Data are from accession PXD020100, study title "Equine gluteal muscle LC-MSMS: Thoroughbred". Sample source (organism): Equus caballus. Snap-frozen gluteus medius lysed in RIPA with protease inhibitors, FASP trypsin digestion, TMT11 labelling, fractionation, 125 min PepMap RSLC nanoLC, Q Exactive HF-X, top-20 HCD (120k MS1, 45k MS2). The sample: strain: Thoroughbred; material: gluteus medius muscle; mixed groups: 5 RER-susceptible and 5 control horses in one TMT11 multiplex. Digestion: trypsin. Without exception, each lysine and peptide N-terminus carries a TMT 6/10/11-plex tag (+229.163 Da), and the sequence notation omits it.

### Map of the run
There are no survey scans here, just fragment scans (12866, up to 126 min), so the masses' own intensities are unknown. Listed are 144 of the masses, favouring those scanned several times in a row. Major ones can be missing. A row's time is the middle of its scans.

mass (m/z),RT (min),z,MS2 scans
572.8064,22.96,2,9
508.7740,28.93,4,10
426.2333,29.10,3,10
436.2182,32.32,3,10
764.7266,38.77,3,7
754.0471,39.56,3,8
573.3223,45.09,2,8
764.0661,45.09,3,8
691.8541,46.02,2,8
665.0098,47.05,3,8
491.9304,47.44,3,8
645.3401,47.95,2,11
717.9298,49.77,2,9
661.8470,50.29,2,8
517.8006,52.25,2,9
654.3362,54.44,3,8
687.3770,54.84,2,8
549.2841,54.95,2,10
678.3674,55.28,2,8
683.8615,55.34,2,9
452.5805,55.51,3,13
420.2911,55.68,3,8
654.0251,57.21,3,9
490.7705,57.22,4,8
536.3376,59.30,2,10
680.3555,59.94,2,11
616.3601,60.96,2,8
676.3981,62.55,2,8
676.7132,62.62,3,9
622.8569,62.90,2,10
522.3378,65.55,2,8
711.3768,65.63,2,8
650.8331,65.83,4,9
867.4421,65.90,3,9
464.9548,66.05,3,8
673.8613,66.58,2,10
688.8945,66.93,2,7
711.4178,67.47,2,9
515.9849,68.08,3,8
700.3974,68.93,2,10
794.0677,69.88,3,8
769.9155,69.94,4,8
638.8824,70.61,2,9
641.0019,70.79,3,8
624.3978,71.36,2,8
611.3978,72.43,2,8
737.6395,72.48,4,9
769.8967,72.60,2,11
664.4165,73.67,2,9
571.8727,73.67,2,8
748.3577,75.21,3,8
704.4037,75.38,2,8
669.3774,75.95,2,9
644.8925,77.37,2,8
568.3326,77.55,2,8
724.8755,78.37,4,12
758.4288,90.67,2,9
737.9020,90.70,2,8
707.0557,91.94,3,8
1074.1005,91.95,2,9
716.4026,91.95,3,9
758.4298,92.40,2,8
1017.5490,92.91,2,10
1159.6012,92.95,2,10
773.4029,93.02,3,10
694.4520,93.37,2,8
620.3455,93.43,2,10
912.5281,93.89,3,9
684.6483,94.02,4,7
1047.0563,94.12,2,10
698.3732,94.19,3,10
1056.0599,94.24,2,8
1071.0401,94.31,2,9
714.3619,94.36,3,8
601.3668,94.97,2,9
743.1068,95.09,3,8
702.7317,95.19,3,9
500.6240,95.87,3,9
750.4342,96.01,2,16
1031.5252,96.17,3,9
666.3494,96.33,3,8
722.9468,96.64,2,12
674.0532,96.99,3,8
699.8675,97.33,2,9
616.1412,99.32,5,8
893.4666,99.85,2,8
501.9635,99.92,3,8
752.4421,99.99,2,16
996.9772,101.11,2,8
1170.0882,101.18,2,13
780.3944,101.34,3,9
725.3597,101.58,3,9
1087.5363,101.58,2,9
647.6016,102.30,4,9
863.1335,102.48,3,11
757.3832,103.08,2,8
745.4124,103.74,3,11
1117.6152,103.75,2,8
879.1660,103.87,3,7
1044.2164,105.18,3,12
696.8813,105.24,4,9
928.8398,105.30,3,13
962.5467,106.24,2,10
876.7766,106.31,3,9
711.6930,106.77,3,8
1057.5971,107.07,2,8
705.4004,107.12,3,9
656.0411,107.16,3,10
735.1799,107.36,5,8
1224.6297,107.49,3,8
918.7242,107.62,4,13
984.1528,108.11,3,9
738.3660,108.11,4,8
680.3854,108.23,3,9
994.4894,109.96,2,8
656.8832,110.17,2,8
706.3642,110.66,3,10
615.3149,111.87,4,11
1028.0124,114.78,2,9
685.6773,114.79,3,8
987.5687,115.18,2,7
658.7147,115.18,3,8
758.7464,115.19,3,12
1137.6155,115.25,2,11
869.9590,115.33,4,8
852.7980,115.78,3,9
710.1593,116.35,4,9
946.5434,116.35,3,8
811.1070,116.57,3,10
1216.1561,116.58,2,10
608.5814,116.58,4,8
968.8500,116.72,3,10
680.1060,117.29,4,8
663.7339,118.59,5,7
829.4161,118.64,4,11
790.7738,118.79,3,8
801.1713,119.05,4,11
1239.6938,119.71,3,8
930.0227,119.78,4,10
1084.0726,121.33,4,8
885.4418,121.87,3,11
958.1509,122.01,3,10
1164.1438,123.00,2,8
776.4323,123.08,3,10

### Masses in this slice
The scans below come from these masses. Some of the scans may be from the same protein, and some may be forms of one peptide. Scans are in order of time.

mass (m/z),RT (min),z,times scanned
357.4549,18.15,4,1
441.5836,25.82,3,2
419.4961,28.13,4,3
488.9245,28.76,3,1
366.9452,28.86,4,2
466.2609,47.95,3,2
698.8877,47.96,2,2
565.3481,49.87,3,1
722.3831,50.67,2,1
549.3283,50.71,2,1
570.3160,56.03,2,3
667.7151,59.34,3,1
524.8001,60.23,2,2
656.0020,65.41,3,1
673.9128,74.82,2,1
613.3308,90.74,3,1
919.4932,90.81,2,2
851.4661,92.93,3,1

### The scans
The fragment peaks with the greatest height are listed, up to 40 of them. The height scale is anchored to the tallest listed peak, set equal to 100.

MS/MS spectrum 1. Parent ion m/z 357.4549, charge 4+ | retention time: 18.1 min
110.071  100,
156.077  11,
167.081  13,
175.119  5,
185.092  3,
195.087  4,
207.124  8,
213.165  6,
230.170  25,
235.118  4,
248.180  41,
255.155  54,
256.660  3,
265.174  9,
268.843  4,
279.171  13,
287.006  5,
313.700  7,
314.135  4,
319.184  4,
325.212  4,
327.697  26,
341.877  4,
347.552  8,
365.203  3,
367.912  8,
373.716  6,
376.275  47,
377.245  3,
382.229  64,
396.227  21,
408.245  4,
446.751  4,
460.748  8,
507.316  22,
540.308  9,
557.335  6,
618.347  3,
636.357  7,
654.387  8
Suggested sequence: RGNPHEMK (0.99)
What each peak is: imm. H = 110.071 | PH-CO internal = 207.124 | tag ion = 230.170 | PH internal = 235.118 | b3++ = 279.171 | b4-NH3++ = 319.184 | b4++ = 327.697 | y1+ = 376.275 | b5++ = 396.227 | b6++ = 460.748 | y2+ = 507.316 | b3-NH3+ = 540.308 | b3+ = 557.335 | y3-H2O+ = 618.347 | y3+ = 636.357 | b4+ = 654.387

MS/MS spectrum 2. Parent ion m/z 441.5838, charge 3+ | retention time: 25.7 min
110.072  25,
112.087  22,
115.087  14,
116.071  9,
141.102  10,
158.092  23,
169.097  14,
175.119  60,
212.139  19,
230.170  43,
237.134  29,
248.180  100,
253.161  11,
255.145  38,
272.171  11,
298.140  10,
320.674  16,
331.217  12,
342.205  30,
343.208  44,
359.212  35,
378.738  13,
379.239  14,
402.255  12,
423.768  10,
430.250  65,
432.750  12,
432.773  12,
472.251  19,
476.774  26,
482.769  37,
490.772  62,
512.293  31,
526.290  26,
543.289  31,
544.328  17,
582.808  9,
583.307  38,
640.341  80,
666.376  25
Suggested sequence: EAPRPAEAPR (0.99)
What each peak is: imm. R-NH3 = 112.087 | AP-CO internal = 141.102 | y1-NH3+ = 158.092 | AP internal = 169.097 | y1+ = 175.119 | tag ion = 230.170 | y2-NH3+ = 255.145 | y2+ = 272.171 | PAE internal = 298.140 | y6++ = 320.674 | a1+ = 331.217 | b4++ = 342.205 | y3+ = 343.208 | b1+ = 359.212 | a2+ = 402.255 | b2+ = 430.250 | y4+ = 472.251 | y9++ = 482.769 | b7++ = 490.772 | b8++ = 526.290 | y5+ = 543.289 | y6+ = 640.341 | b4-NH3+ = 666.376

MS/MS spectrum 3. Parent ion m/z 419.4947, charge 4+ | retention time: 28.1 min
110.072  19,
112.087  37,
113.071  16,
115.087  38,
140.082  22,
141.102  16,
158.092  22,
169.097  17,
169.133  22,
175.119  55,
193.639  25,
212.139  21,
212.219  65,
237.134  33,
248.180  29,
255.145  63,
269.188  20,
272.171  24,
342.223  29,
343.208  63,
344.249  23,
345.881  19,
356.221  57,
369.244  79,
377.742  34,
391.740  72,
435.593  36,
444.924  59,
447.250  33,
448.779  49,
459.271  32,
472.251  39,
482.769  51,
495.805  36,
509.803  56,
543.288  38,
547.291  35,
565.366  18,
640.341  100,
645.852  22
Relative to scan 2, the neutral mass is about 352.22 Da heavier. The peaks in common include that scan's y1+, y2+, y3+, y4+, y5+, y6+ and y9++.
Suggested sequence: RPVEAPRPAEAPR (0.99)
What each peak is: imm. R-NH3 = 112.087 | AP-CO internal = 141.102 | y1-NH3+ = 158.092 | AP internal = 169.097 | y1+ = 175.119 | b1++ = 193.639 | y2-NH3+ = 255.145 | y2+ = 272.171 | y3+ = 343.208 | b7+++ = 345.881 | b4++ = 356.221 | b5++ = 391.740 | b10+++ = 444.924 | y8++ = 447.250 | y4+ = 472.251 | y9++ = 482.769 | b7-NH3++ = 509.803 | y5+ = 543.288 | y10++ = 547.291 | b3-NH3+ = 565.366 | y6+ = 640.341

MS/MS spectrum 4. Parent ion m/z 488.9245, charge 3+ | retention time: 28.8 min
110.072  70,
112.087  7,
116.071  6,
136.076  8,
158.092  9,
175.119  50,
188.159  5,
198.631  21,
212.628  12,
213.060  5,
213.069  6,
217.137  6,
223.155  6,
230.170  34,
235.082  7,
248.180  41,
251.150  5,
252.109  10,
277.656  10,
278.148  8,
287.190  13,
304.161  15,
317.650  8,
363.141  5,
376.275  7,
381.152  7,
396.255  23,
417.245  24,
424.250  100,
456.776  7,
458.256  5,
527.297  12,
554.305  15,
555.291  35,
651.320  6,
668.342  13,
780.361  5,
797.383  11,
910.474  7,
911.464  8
Suggested sequence: GHMLENHIER (0.99)
What each peak is: imm. H = 110.072 | imm. R-NH3 = 112.087 | y1-NH3+ = 158.092 | y1+ = 175.119 | b2++ = 212.628 | HI-CO internal = 223.155 | tag ion = 230.170 | HI internal = 251.150 | NH internal = 252.109 | y4++ = 277.656 | b3++ = 278.148 | b1+ = 287.190 | y2+ = 304.161 | ENH-H2O internal = 363.141 | ENH internal = 381.152 | a2+ = 396.255 | y3+ = 417.245 | b2+ = 424.250 | a3+ = 527.297 | y4+ = 554.305 | b3+ = 555.291 | y5-NH3+ = 651.320 | y5+ = 668.342 | y6-NH3+ = 780.361 | y6+ = 797.383 | y7+ = 910.474 | b6+ = 911.464

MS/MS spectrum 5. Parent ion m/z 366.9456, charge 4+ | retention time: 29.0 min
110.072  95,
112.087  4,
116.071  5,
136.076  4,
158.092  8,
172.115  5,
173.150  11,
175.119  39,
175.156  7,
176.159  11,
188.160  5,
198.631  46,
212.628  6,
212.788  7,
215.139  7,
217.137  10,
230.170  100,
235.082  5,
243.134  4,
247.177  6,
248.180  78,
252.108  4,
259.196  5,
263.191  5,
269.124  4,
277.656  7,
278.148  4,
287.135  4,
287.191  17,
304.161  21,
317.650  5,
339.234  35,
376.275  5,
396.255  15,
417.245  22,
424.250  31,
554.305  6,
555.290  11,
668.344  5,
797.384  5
The same neutral mass as scan 4, at another charge and at about the same time. The peaks in common include that scan's b3++, y1+, y2+, y3+, y4+, y4++, y5+ and y6+.
Suggested sequence: GHMLENHIER (0.90)
What each peak is: imm. H = 110.072 | imm. R-NH3 = 112.087 | y1-NH3+ = 158.092 | y1+ = 175.119 | b2++ = 212.628 | LE-CO internal = 215.139 | tag ion = 230.170 | LE internal = 243.134 | NH internal = 252.108 | a1+ = 259.196 | y4++ = 277.656 | b3++ = 278.148 | y2-NH3+ = 287.135 | b1+ = 287.191 | y2+ = 304.161 | a2+ = 396.255 | y3+ = 417.245 | b2+ = 424.250 | y4+ = 554.305 | b3+ = 555.290 | y5+ = 668.344 | y6+ = 797.384

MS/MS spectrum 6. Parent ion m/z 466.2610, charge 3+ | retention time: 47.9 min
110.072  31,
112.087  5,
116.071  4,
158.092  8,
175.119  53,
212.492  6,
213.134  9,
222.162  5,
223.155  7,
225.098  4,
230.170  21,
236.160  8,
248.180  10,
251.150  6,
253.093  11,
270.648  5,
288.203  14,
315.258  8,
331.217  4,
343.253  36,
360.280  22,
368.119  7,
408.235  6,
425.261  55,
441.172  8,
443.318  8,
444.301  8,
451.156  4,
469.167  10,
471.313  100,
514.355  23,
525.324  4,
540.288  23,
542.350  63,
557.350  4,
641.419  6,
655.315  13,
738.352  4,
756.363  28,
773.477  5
Suggested sequence: LQAVTDDHIR (0.99)
What each peak is: imm. H = 110.072 | imm. R-NH3 = 112.087 | y1-NH3+ = 158.092 | y1+ = 175.119 | y3++ = 213.134 | HI-CO internal = 223.155 | DH-CO internal = 225.098 | tag ion = 230.170 | HI internal = 251.150 | DH internal = 253.093 | y4++ = 270.648 | y2+ = 288.203 | a1+ = 315.258 | b1+ = 343.253 | DDH internal = 368.119 | y3-NH3+ = 408.235 | y3+ = 425.261 | a2+ = 443.318 | TDDH internal = 469.167 | b2+ = 471.313 | a3+ = 514.355 | b3-NH3+ = 525.324 | y4+ = 540.288 | b3+ = 542.350 | b4+ = 641.419 | y5+ = 655.315 | y6-H2O+ = 738.352 | y6+ = 756.363

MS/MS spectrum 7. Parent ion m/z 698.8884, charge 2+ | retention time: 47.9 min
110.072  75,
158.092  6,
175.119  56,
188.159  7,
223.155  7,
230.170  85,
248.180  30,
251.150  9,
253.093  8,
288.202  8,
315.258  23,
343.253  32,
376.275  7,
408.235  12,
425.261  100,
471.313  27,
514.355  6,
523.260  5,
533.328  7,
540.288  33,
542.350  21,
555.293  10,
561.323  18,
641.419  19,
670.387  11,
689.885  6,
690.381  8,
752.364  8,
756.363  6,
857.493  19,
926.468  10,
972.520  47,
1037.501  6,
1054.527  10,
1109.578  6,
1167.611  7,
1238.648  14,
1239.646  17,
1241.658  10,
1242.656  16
The same neutral mass as scan 6, at another charge and at about the same time. The peaks in common include that scan's b2+, b3+, b4+, y1+, y2+, y3+, y4+ and y6+.
Suggested sequence: LQAVTDDHIR (0.99)
What each peak is: imm. H = 110.072 | y1-NH3+ = 158.092 | y1+ = 175.119 | HI-CO internal = 223.155 | tag ion = 230.170 | HI internal = 251.150 | DH internal = 253.093 | y2+ = 288.202 | a1+ = 315.258 | b1+ = 343.253 | y3-NH3+ = 408.235 | y3+ = 425.261 | b2+ = 471.313 | a3+ = 514.355 | y4-NH3+ = 523.260 | y4+ = 540.288 | b3+ = 542.350 | b8++ = 555.293 | b4+ = 641.419 | parent-H2O++ = 689.885 | parent-NH3++ = 690.381 | y6+ = 756.363 | b6+ = 857.493 | y8+ = 926.468 | b7+ = 972.520 | y9-NH3+ = 1037.501 | y9+ = 1054.527 | b8+ = 1109.578

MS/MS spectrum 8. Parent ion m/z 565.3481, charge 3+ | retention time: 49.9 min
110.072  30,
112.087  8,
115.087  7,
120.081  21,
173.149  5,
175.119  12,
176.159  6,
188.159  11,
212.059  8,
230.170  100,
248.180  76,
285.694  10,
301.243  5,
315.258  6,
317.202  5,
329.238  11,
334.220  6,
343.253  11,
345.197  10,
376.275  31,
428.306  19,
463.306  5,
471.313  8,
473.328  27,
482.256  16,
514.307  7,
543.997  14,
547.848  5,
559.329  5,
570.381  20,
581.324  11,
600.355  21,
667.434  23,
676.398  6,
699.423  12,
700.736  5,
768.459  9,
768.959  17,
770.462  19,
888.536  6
Suggested sequence: LQEVATRPPPK (0.99)
What each peak is: imm. R-NH3 = 112.087 | tag ion = 230.170 | y3++ = 285.694 | a1+ = 315.258 | y4++ = 334.220 | b1+ = 343.253 | y1+ = 376.275 | b2+ = 471.313 | y2+ = 473.328 | b7++ = 514.307 | y8++ = 547.848 | y3+ = 570.381 | b3+ = 600.355 | y4+ = 667.434 | y10++ = 676.398 | b4+ = 699.423 | b5+ = 770.462

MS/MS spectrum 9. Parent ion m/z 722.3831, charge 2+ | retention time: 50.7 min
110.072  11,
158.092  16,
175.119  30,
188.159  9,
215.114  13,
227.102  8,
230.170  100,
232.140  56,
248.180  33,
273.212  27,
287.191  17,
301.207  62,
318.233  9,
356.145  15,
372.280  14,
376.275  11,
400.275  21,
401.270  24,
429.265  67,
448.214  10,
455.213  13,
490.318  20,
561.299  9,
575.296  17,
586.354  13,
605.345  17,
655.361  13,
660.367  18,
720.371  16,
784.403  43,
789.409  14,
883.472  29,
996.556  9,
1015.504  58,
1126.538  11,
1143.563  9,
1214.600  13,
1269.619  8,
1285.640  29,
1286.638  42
Suggested sequence: AQPEEVISEGR (0.99)
What each peak is: y1-NH3+ = 158.092 | y1+ = 175.119 | y2-NH3+ = 215.114 | PE internal = 227.102 | tag ion = 230.170 | y2+ = 232.140 | a1+ = 273.212 | b1+ = 301.207 | PEE internal = 356.145 | a2+ = 401.270 | b2+ = 429.265 | y4+ = 448.214 | PEEV internal = 455.213 | y5+ = 561.299 | b4+ = 655.361 | y6+ = 660.367 | b5+ = 784.403 | y7+ = 789.409 | b6+ = 883.472 | b7+ = 996.556 | y9+ = 1015.504 | y10-NH3+ = 1126.538 | y10+ = 1143.563

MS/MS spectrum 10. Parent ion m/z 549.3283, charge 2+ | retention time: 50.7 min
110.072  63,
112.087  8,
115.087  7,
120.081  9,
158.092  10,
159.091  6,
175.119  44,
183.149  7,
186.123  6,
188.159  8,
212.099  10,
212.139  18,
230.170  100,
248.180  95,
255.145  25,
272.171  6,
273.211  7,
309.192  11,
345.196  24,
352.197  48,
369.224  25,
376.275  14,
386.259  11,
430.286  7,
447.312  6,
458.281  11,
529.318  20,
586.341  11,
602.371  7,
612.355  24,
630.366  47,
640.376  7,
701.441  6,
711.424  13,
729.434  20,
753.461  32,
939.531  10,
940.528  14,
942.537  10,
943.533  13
Suggested sequence: DLATVPPR (0.99)
What each peak is: imm. R-NH3 = 112.087 | y1-NH3+ = 158.092 | y1+ = 175.119 | tag ion = 230.170 | y2-NH3+ = 255.145 | y2+ = 272.171 | b1+ = 345.196 | y3-NH3+ = 352.197 | y3+ = 369.224 | a2+ = 430.286 | b2+ = 458.281 | b3+ = 529.318 | a4+ = 602.371 | b4-H2O+ = 612.355 | b4+ = 630.366 | y6+ = 640.376 | a5+ = 701.441 | b5-H2O+ = 711.424 | b5+ = 729.434 | y7+ = 753.461

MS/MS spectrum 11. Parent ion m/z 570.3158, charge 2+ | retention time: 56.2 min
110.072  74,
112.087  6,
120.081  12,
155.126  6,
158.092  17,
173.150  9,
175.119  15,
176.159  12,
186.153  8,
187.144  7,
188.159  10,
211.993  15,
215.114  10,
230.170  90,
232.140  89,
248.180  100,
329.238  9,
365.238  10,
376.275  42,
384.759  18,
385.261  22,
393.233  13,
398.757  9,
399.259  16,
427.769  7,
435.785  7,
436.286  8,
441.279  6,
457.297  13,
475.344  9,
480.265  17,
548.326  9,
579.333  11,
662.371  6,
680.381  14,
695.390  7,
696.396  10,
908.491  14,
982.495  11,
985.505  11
Suggested sequence: YSVTLDGR (0.99)
What each peak is: imm. R-NH3 = 112.087 | y1-NH3+ = 158.092 | y1+ = 175.119 | y2-NH3+ = 215.114 | tag ion = 230.170 | y2+ = 232.140 | a1+ = 365.238 | b1+ = 393.233 | b2+ = 480.265 | b3+ = 579.333 | b4-H2O+ = 662.371 | b4+ = 680.381 | b6+ = 908.491

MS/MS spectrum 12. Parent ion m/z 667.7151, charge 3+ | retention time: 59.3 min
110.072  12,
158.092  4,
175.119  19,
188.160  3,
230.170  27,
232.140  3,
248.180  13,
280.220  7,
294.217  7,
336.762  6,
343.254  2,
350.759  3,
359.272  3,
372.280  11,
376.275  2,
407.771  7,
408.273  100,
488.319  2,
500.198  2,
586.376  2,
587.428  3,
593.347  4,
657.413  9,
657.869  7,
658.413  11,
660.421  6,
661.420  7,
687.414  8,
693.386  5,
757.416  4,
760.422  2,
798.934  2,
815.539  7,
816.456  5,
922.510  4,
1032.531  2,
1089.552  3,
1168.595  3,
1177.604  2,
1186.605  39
Suggested sequence: KLDPGSEEAQTLVR (0.99)
What each peak is: y1-NH3+ = 158.092 | y1+ = 175.119 | tag ion = 230.170 | b1++ = 294.217 | b2++ = 350.759 | b3++ = 408.273 | y4+ = 488.319 | PGSEE internal = 500.198 | b1+ = 587.428 | b7++ = 593.347 | b8++ = 657.869 | y6+ = 687.414 | b9++ = 693.386 | b10++ = 757.416 | b11-H2O++ = 798.934 | b3+ = 815.539 | y7+ = 816.456 | y9+ = 1032.531 | y10+ = 1089.552 | y11-H2O+ = 1168.595 | y11+ = 1186.605

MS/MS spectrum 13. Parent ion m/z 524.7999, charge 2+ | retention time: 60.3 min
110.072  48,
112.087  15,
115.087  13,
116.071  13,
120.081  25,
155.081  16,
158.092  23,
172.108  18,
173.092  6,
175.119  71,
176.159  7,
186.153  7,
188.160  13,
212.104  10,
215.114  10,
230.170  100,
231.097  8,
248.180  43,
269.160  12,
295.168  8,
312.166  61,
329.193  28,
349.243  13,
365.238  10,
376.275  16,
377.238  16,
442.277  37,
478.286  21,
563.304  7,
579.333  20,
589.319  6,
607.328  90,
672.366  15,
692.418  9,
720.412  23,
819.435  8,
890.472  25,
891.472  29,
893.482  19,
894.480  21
Suggested sequence: FTELPGR (0.99)
What each peak is: imm. R-NH3 = 112.087 | imm. F = 120.081 | PG internal = 155.081 | y1-NH3+ = 158.092 | y1+ = 175.119 | y2-NH3+ = 215.114 | tag ion = 230.170 | TE internal = 231.097 | y3-NH3+ = 312.166 | y3+ = 329.193 | a1+ = 349.243 | b1+ = 377.238 | y4+ = 442.277 | b2+ = 478.286 | a3+ = 579.333 | b3-H2O+ = 589.319 | b3+ = 607.328 | y6+ = 672.366 | a4+ = 692.418 | b4+ = 720.412

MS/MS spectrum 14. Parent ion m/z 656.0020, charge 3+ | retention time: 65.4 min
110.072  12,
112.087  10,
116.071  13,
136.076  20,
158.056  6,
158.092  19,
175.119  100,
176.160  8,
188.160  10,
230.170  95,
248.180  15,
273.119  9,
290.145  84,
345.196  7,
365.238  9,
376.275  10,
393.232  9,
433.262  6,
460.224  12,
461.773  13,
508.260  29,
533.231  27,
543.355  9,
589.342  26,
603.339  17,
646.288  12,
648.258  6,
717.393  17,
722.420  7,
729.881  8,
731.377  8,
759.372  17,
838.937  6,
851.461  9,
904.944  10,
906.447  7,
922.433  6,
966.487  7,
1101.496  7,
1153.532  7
Suggested sequence: YDKGPWLDQDDR (0.99)
What each peak is: imm. R-NH3 = 112.087 | imm. Y = 136.076 | y1-NH3+ = 158.092 | y1+ = 175.119 | tag ion = 230.170 | y2-NH3+ = 273.119 | y2+ = 290.145 | a1+ = 365.238 | b1+ = 393.232 | b3++ = 433.262 | b4++ = 461.773 | b2+ = 508.260 | y4+ = 533.231 | b6++ = 603.339 | y5+ = 648.258 | b8++ = 717.393 | y10++ = 729.881 | b10++ = 838.937 | y9+ = 1101.496

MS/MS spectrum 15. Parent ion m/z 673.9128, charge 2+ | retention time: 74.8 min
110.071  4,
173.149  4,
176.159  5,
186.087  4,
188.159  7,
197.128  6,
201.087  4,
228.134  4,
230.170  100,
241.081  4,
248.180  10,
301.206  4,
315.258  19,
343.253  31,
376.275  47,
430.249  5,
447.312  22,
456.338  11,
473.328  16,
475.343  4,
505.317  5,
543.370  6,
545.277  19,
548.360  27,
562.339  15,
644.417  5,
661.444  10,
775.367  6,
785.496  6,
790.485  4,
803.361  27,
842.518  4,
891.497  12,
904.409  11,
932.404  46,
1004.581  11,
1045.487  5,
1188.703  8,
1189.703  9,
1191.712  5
Suggested sequence: IISELGEK (0.99)
What each peak is: tag ion = 230.170 | a1+ = 315.258 | b1+ = 343.253 | y1+ = 376.275 | b2+ = 456.338 | y2+ = 505.317 | b3+ = 543.370 | y3+ = 562.339 | b5+ = 785.496 | b6+ = 842.518 | y6+ = 891.497 | y7+ = 1004.581
Probable co-eluting peptide: AEDEEEINAELTAK/3 at m/z 674.02, with b2+ = 430.249 | y2+ = 447.312 | b3+ = 545.277 | y3+ = 548.360 | y4+ = 661.444 | y5+ = 790.485 | b5+ = 803.361 | b6+ = 932.404 | b7+ = 1045.487

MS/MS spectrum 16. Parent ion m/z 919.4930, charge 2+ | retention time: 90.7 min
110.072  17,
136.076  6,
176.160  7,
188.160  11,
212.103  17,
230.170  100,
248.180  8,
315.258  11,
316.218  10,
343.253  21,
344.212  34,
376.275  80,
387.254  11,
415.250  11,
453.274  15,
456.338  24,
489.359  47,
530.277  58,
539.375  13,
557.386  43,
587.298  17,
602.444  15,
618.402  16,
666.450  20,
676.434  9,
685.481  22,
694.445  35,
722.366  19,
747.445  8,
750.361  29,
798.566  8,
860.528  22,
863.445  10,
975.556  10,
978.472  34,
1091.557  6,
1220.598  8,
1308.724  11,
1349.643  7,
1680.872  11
Suggested sequence: NADGYIDLEELK (0.99)
What each peak is: imm. Y = 136.076 | tag ion = 230.170 | a1+ = 316.218 | b1+ = 344.212 | y1+ = 376.275 | a2+ = 387.254 | b2+ = 415.250 | y2+ = 489.359 | b3+ = 530.277 | b4+ = 587.298 | y3+ = 618.402 | a5+ = 722.366 | y4+ = 747.445 | b5+ = 750.361 | y5+ = 860.528 | b6+ = 863.445 | y6+ = 975.556 | b7+ = 978.472 | b8+ = 1091.557 | b9+ = 1220.598 | y9+ = 1308.724 | b10+ = 1349.643

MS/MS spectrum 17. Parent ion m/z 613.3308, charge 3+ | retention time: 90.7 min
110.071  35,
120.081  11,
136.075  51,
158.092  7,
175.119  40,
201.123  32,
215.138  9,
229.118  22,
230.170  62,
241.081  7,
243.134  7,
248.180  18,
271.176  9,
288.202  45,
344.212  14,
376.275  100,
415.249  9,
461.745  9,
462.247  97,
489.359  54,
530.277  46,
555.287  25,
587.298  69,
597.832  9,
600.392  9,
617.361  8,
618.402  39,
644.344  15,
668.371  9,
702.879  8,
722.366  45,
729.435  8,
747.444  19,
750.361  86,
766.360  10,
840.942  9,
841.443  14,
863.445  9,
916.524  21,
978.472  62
The same neutral mass as scan 16, at another charge and at about the same time. The peaks in common include scan 16's b4+, b5+, b6+, b7+, y1+, y2+, y3+ and y4+.
Suggested sequence: NADGYIDLEELK (0.99)
What each peak is: imm. Y = 136.075 | ID-CO internal = 201.123 | LE-CO internal = 215.138 | ID internal = 229.118 | tag ion = 230.170 | LE internal = 243.134 | b1+ = 344.212 | y1+ = 376.275 | b2+ = 415.249 | y2+ = 489.359 | b3+ = 530.277 | b4+ = 587.298 | y3-H2O+ = 600.392 | y3+ = 618.402 | a5+ = 722.366 | y4-H2O+ = 729.435 | y4+ = 747.444 | b5+ = 750.361 | b6+ = 863.445 | b7+ = 978.472

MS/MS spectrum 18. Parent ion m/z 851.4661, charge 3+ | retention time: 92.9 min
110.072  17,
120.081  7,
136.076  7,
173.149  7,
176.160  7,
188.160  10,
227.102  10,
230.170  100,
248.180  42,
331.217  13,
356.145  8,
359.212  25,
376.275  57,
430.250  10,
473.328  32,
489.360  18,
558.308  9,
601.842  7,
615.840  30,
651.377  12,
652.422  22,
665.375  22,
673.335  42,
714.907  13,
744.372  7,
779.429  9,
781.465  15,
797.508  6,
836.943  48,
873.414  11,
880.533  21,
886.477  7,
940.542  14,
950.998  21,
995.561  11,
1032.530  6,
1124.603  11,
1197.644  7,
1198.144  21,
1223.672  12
Suggested sequence: EAQDAEKVVEDVEYLK (0.99)
What each peak is: imm. Y = 136.076 | tag ion = 230.170 | a1+ = 331.217 | b1+ = 359.212 | y1+ = 376.275 | b2+ = 430.250 | y2+ = 489.360 | b3+ = 558.308 | b7++ = 615.840 | y3+ = 652.422 | b8++ = 665.375 | b4+ = 673.335 | b9++ = 714.907 | b5+ = 744.372 | b10++ = 779.429 | y4+ = 781.465 | b11++ = 836.943 | b6+ = 873.414 | y5+ = 880.533 | b12++ = 886.477 | y12++ = 940.542 | b13++ = 950.998 | y6+ = 995.561 | b14++ = 1032.530 | y7+ = 1124.603 | y8+ = 1223.672

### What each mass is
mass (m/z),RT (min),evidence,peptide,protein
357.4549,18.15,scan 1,RGNPHEMK,"NADH dehydrogenase [ubiquinone] 1 alpha subcomplex subunit 10, mitochondrial (K9K3S9)"
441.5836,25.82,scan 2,EAPRPAEAPR,PRR33
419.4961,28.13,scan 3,RPVEAPRPAEAPR,PRR33
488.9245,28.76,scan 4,GHMLENHIER,ITIH1
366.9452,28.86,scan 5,GHMLENHIER,ITIH1
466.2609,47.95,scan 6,LQAVTDDHIR,BLVRB
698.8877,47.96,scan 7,LQAVTDDHIR,BLVRB
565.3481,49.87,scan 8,LQEVATRPPPK,PRR33
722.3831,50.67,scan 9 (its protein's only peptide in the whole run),AQPEEVISEGR,MPST (rests on one peptide)
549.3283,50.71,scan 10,DLATVPPR,BLVRB
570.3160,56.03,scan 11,YSVTLDGR,BLVRB
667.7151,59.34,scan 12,KLDPGSEEAQTLVR,EEF1G
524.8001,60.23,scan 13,FTELPGR,"NADH dehydrogenase [ubiquinone] 1 alpha subcomplex subunit 10, mitochondrial (K9K3S9)"
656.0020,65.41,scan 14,YDKGPWLDQDDR,"NADH dehydrogenase [ubiquinone] 1 alpha subcomplex subunit 10, mitochondrial (K9K3S9)"
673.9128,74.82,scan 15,IISELGEK,DLST
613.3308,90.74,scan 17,NADGYIDLEELK,TNNC1
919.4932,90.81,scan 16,NADGYIDLEELK,TNNC1
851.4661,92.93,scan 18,EAQDAEKVVEDVEYLK,"NADH dehydrogenase [ubiquinone] 1 alpha subcomplex subunit 10, mitochondrial (K9K3S9)"

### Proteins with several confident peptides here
- Scans 1, 13, 14 and 18: 4 peptides of NADH dehydrogenase [ubiquinone] 1 alpha subcomplex subunit 10, mitochondrial (K9K3S9). These scans cover residues 175-182, 216-243 and 285-291 of its 309 residues.
- Scans 2, 3 and 8: 3 peptides of Proline rich 33 (PRR33, A0A3Q2HTQ2). These scans cover residues 162-174 and 515-525 of its 549 residues.
- Scans 6, 7, 10 and 11: 3 peptides of Biliverdin reductase B (BLVRB, F7D2D9). These scans cover residues 133-150 and 180-187 of its 223 residues.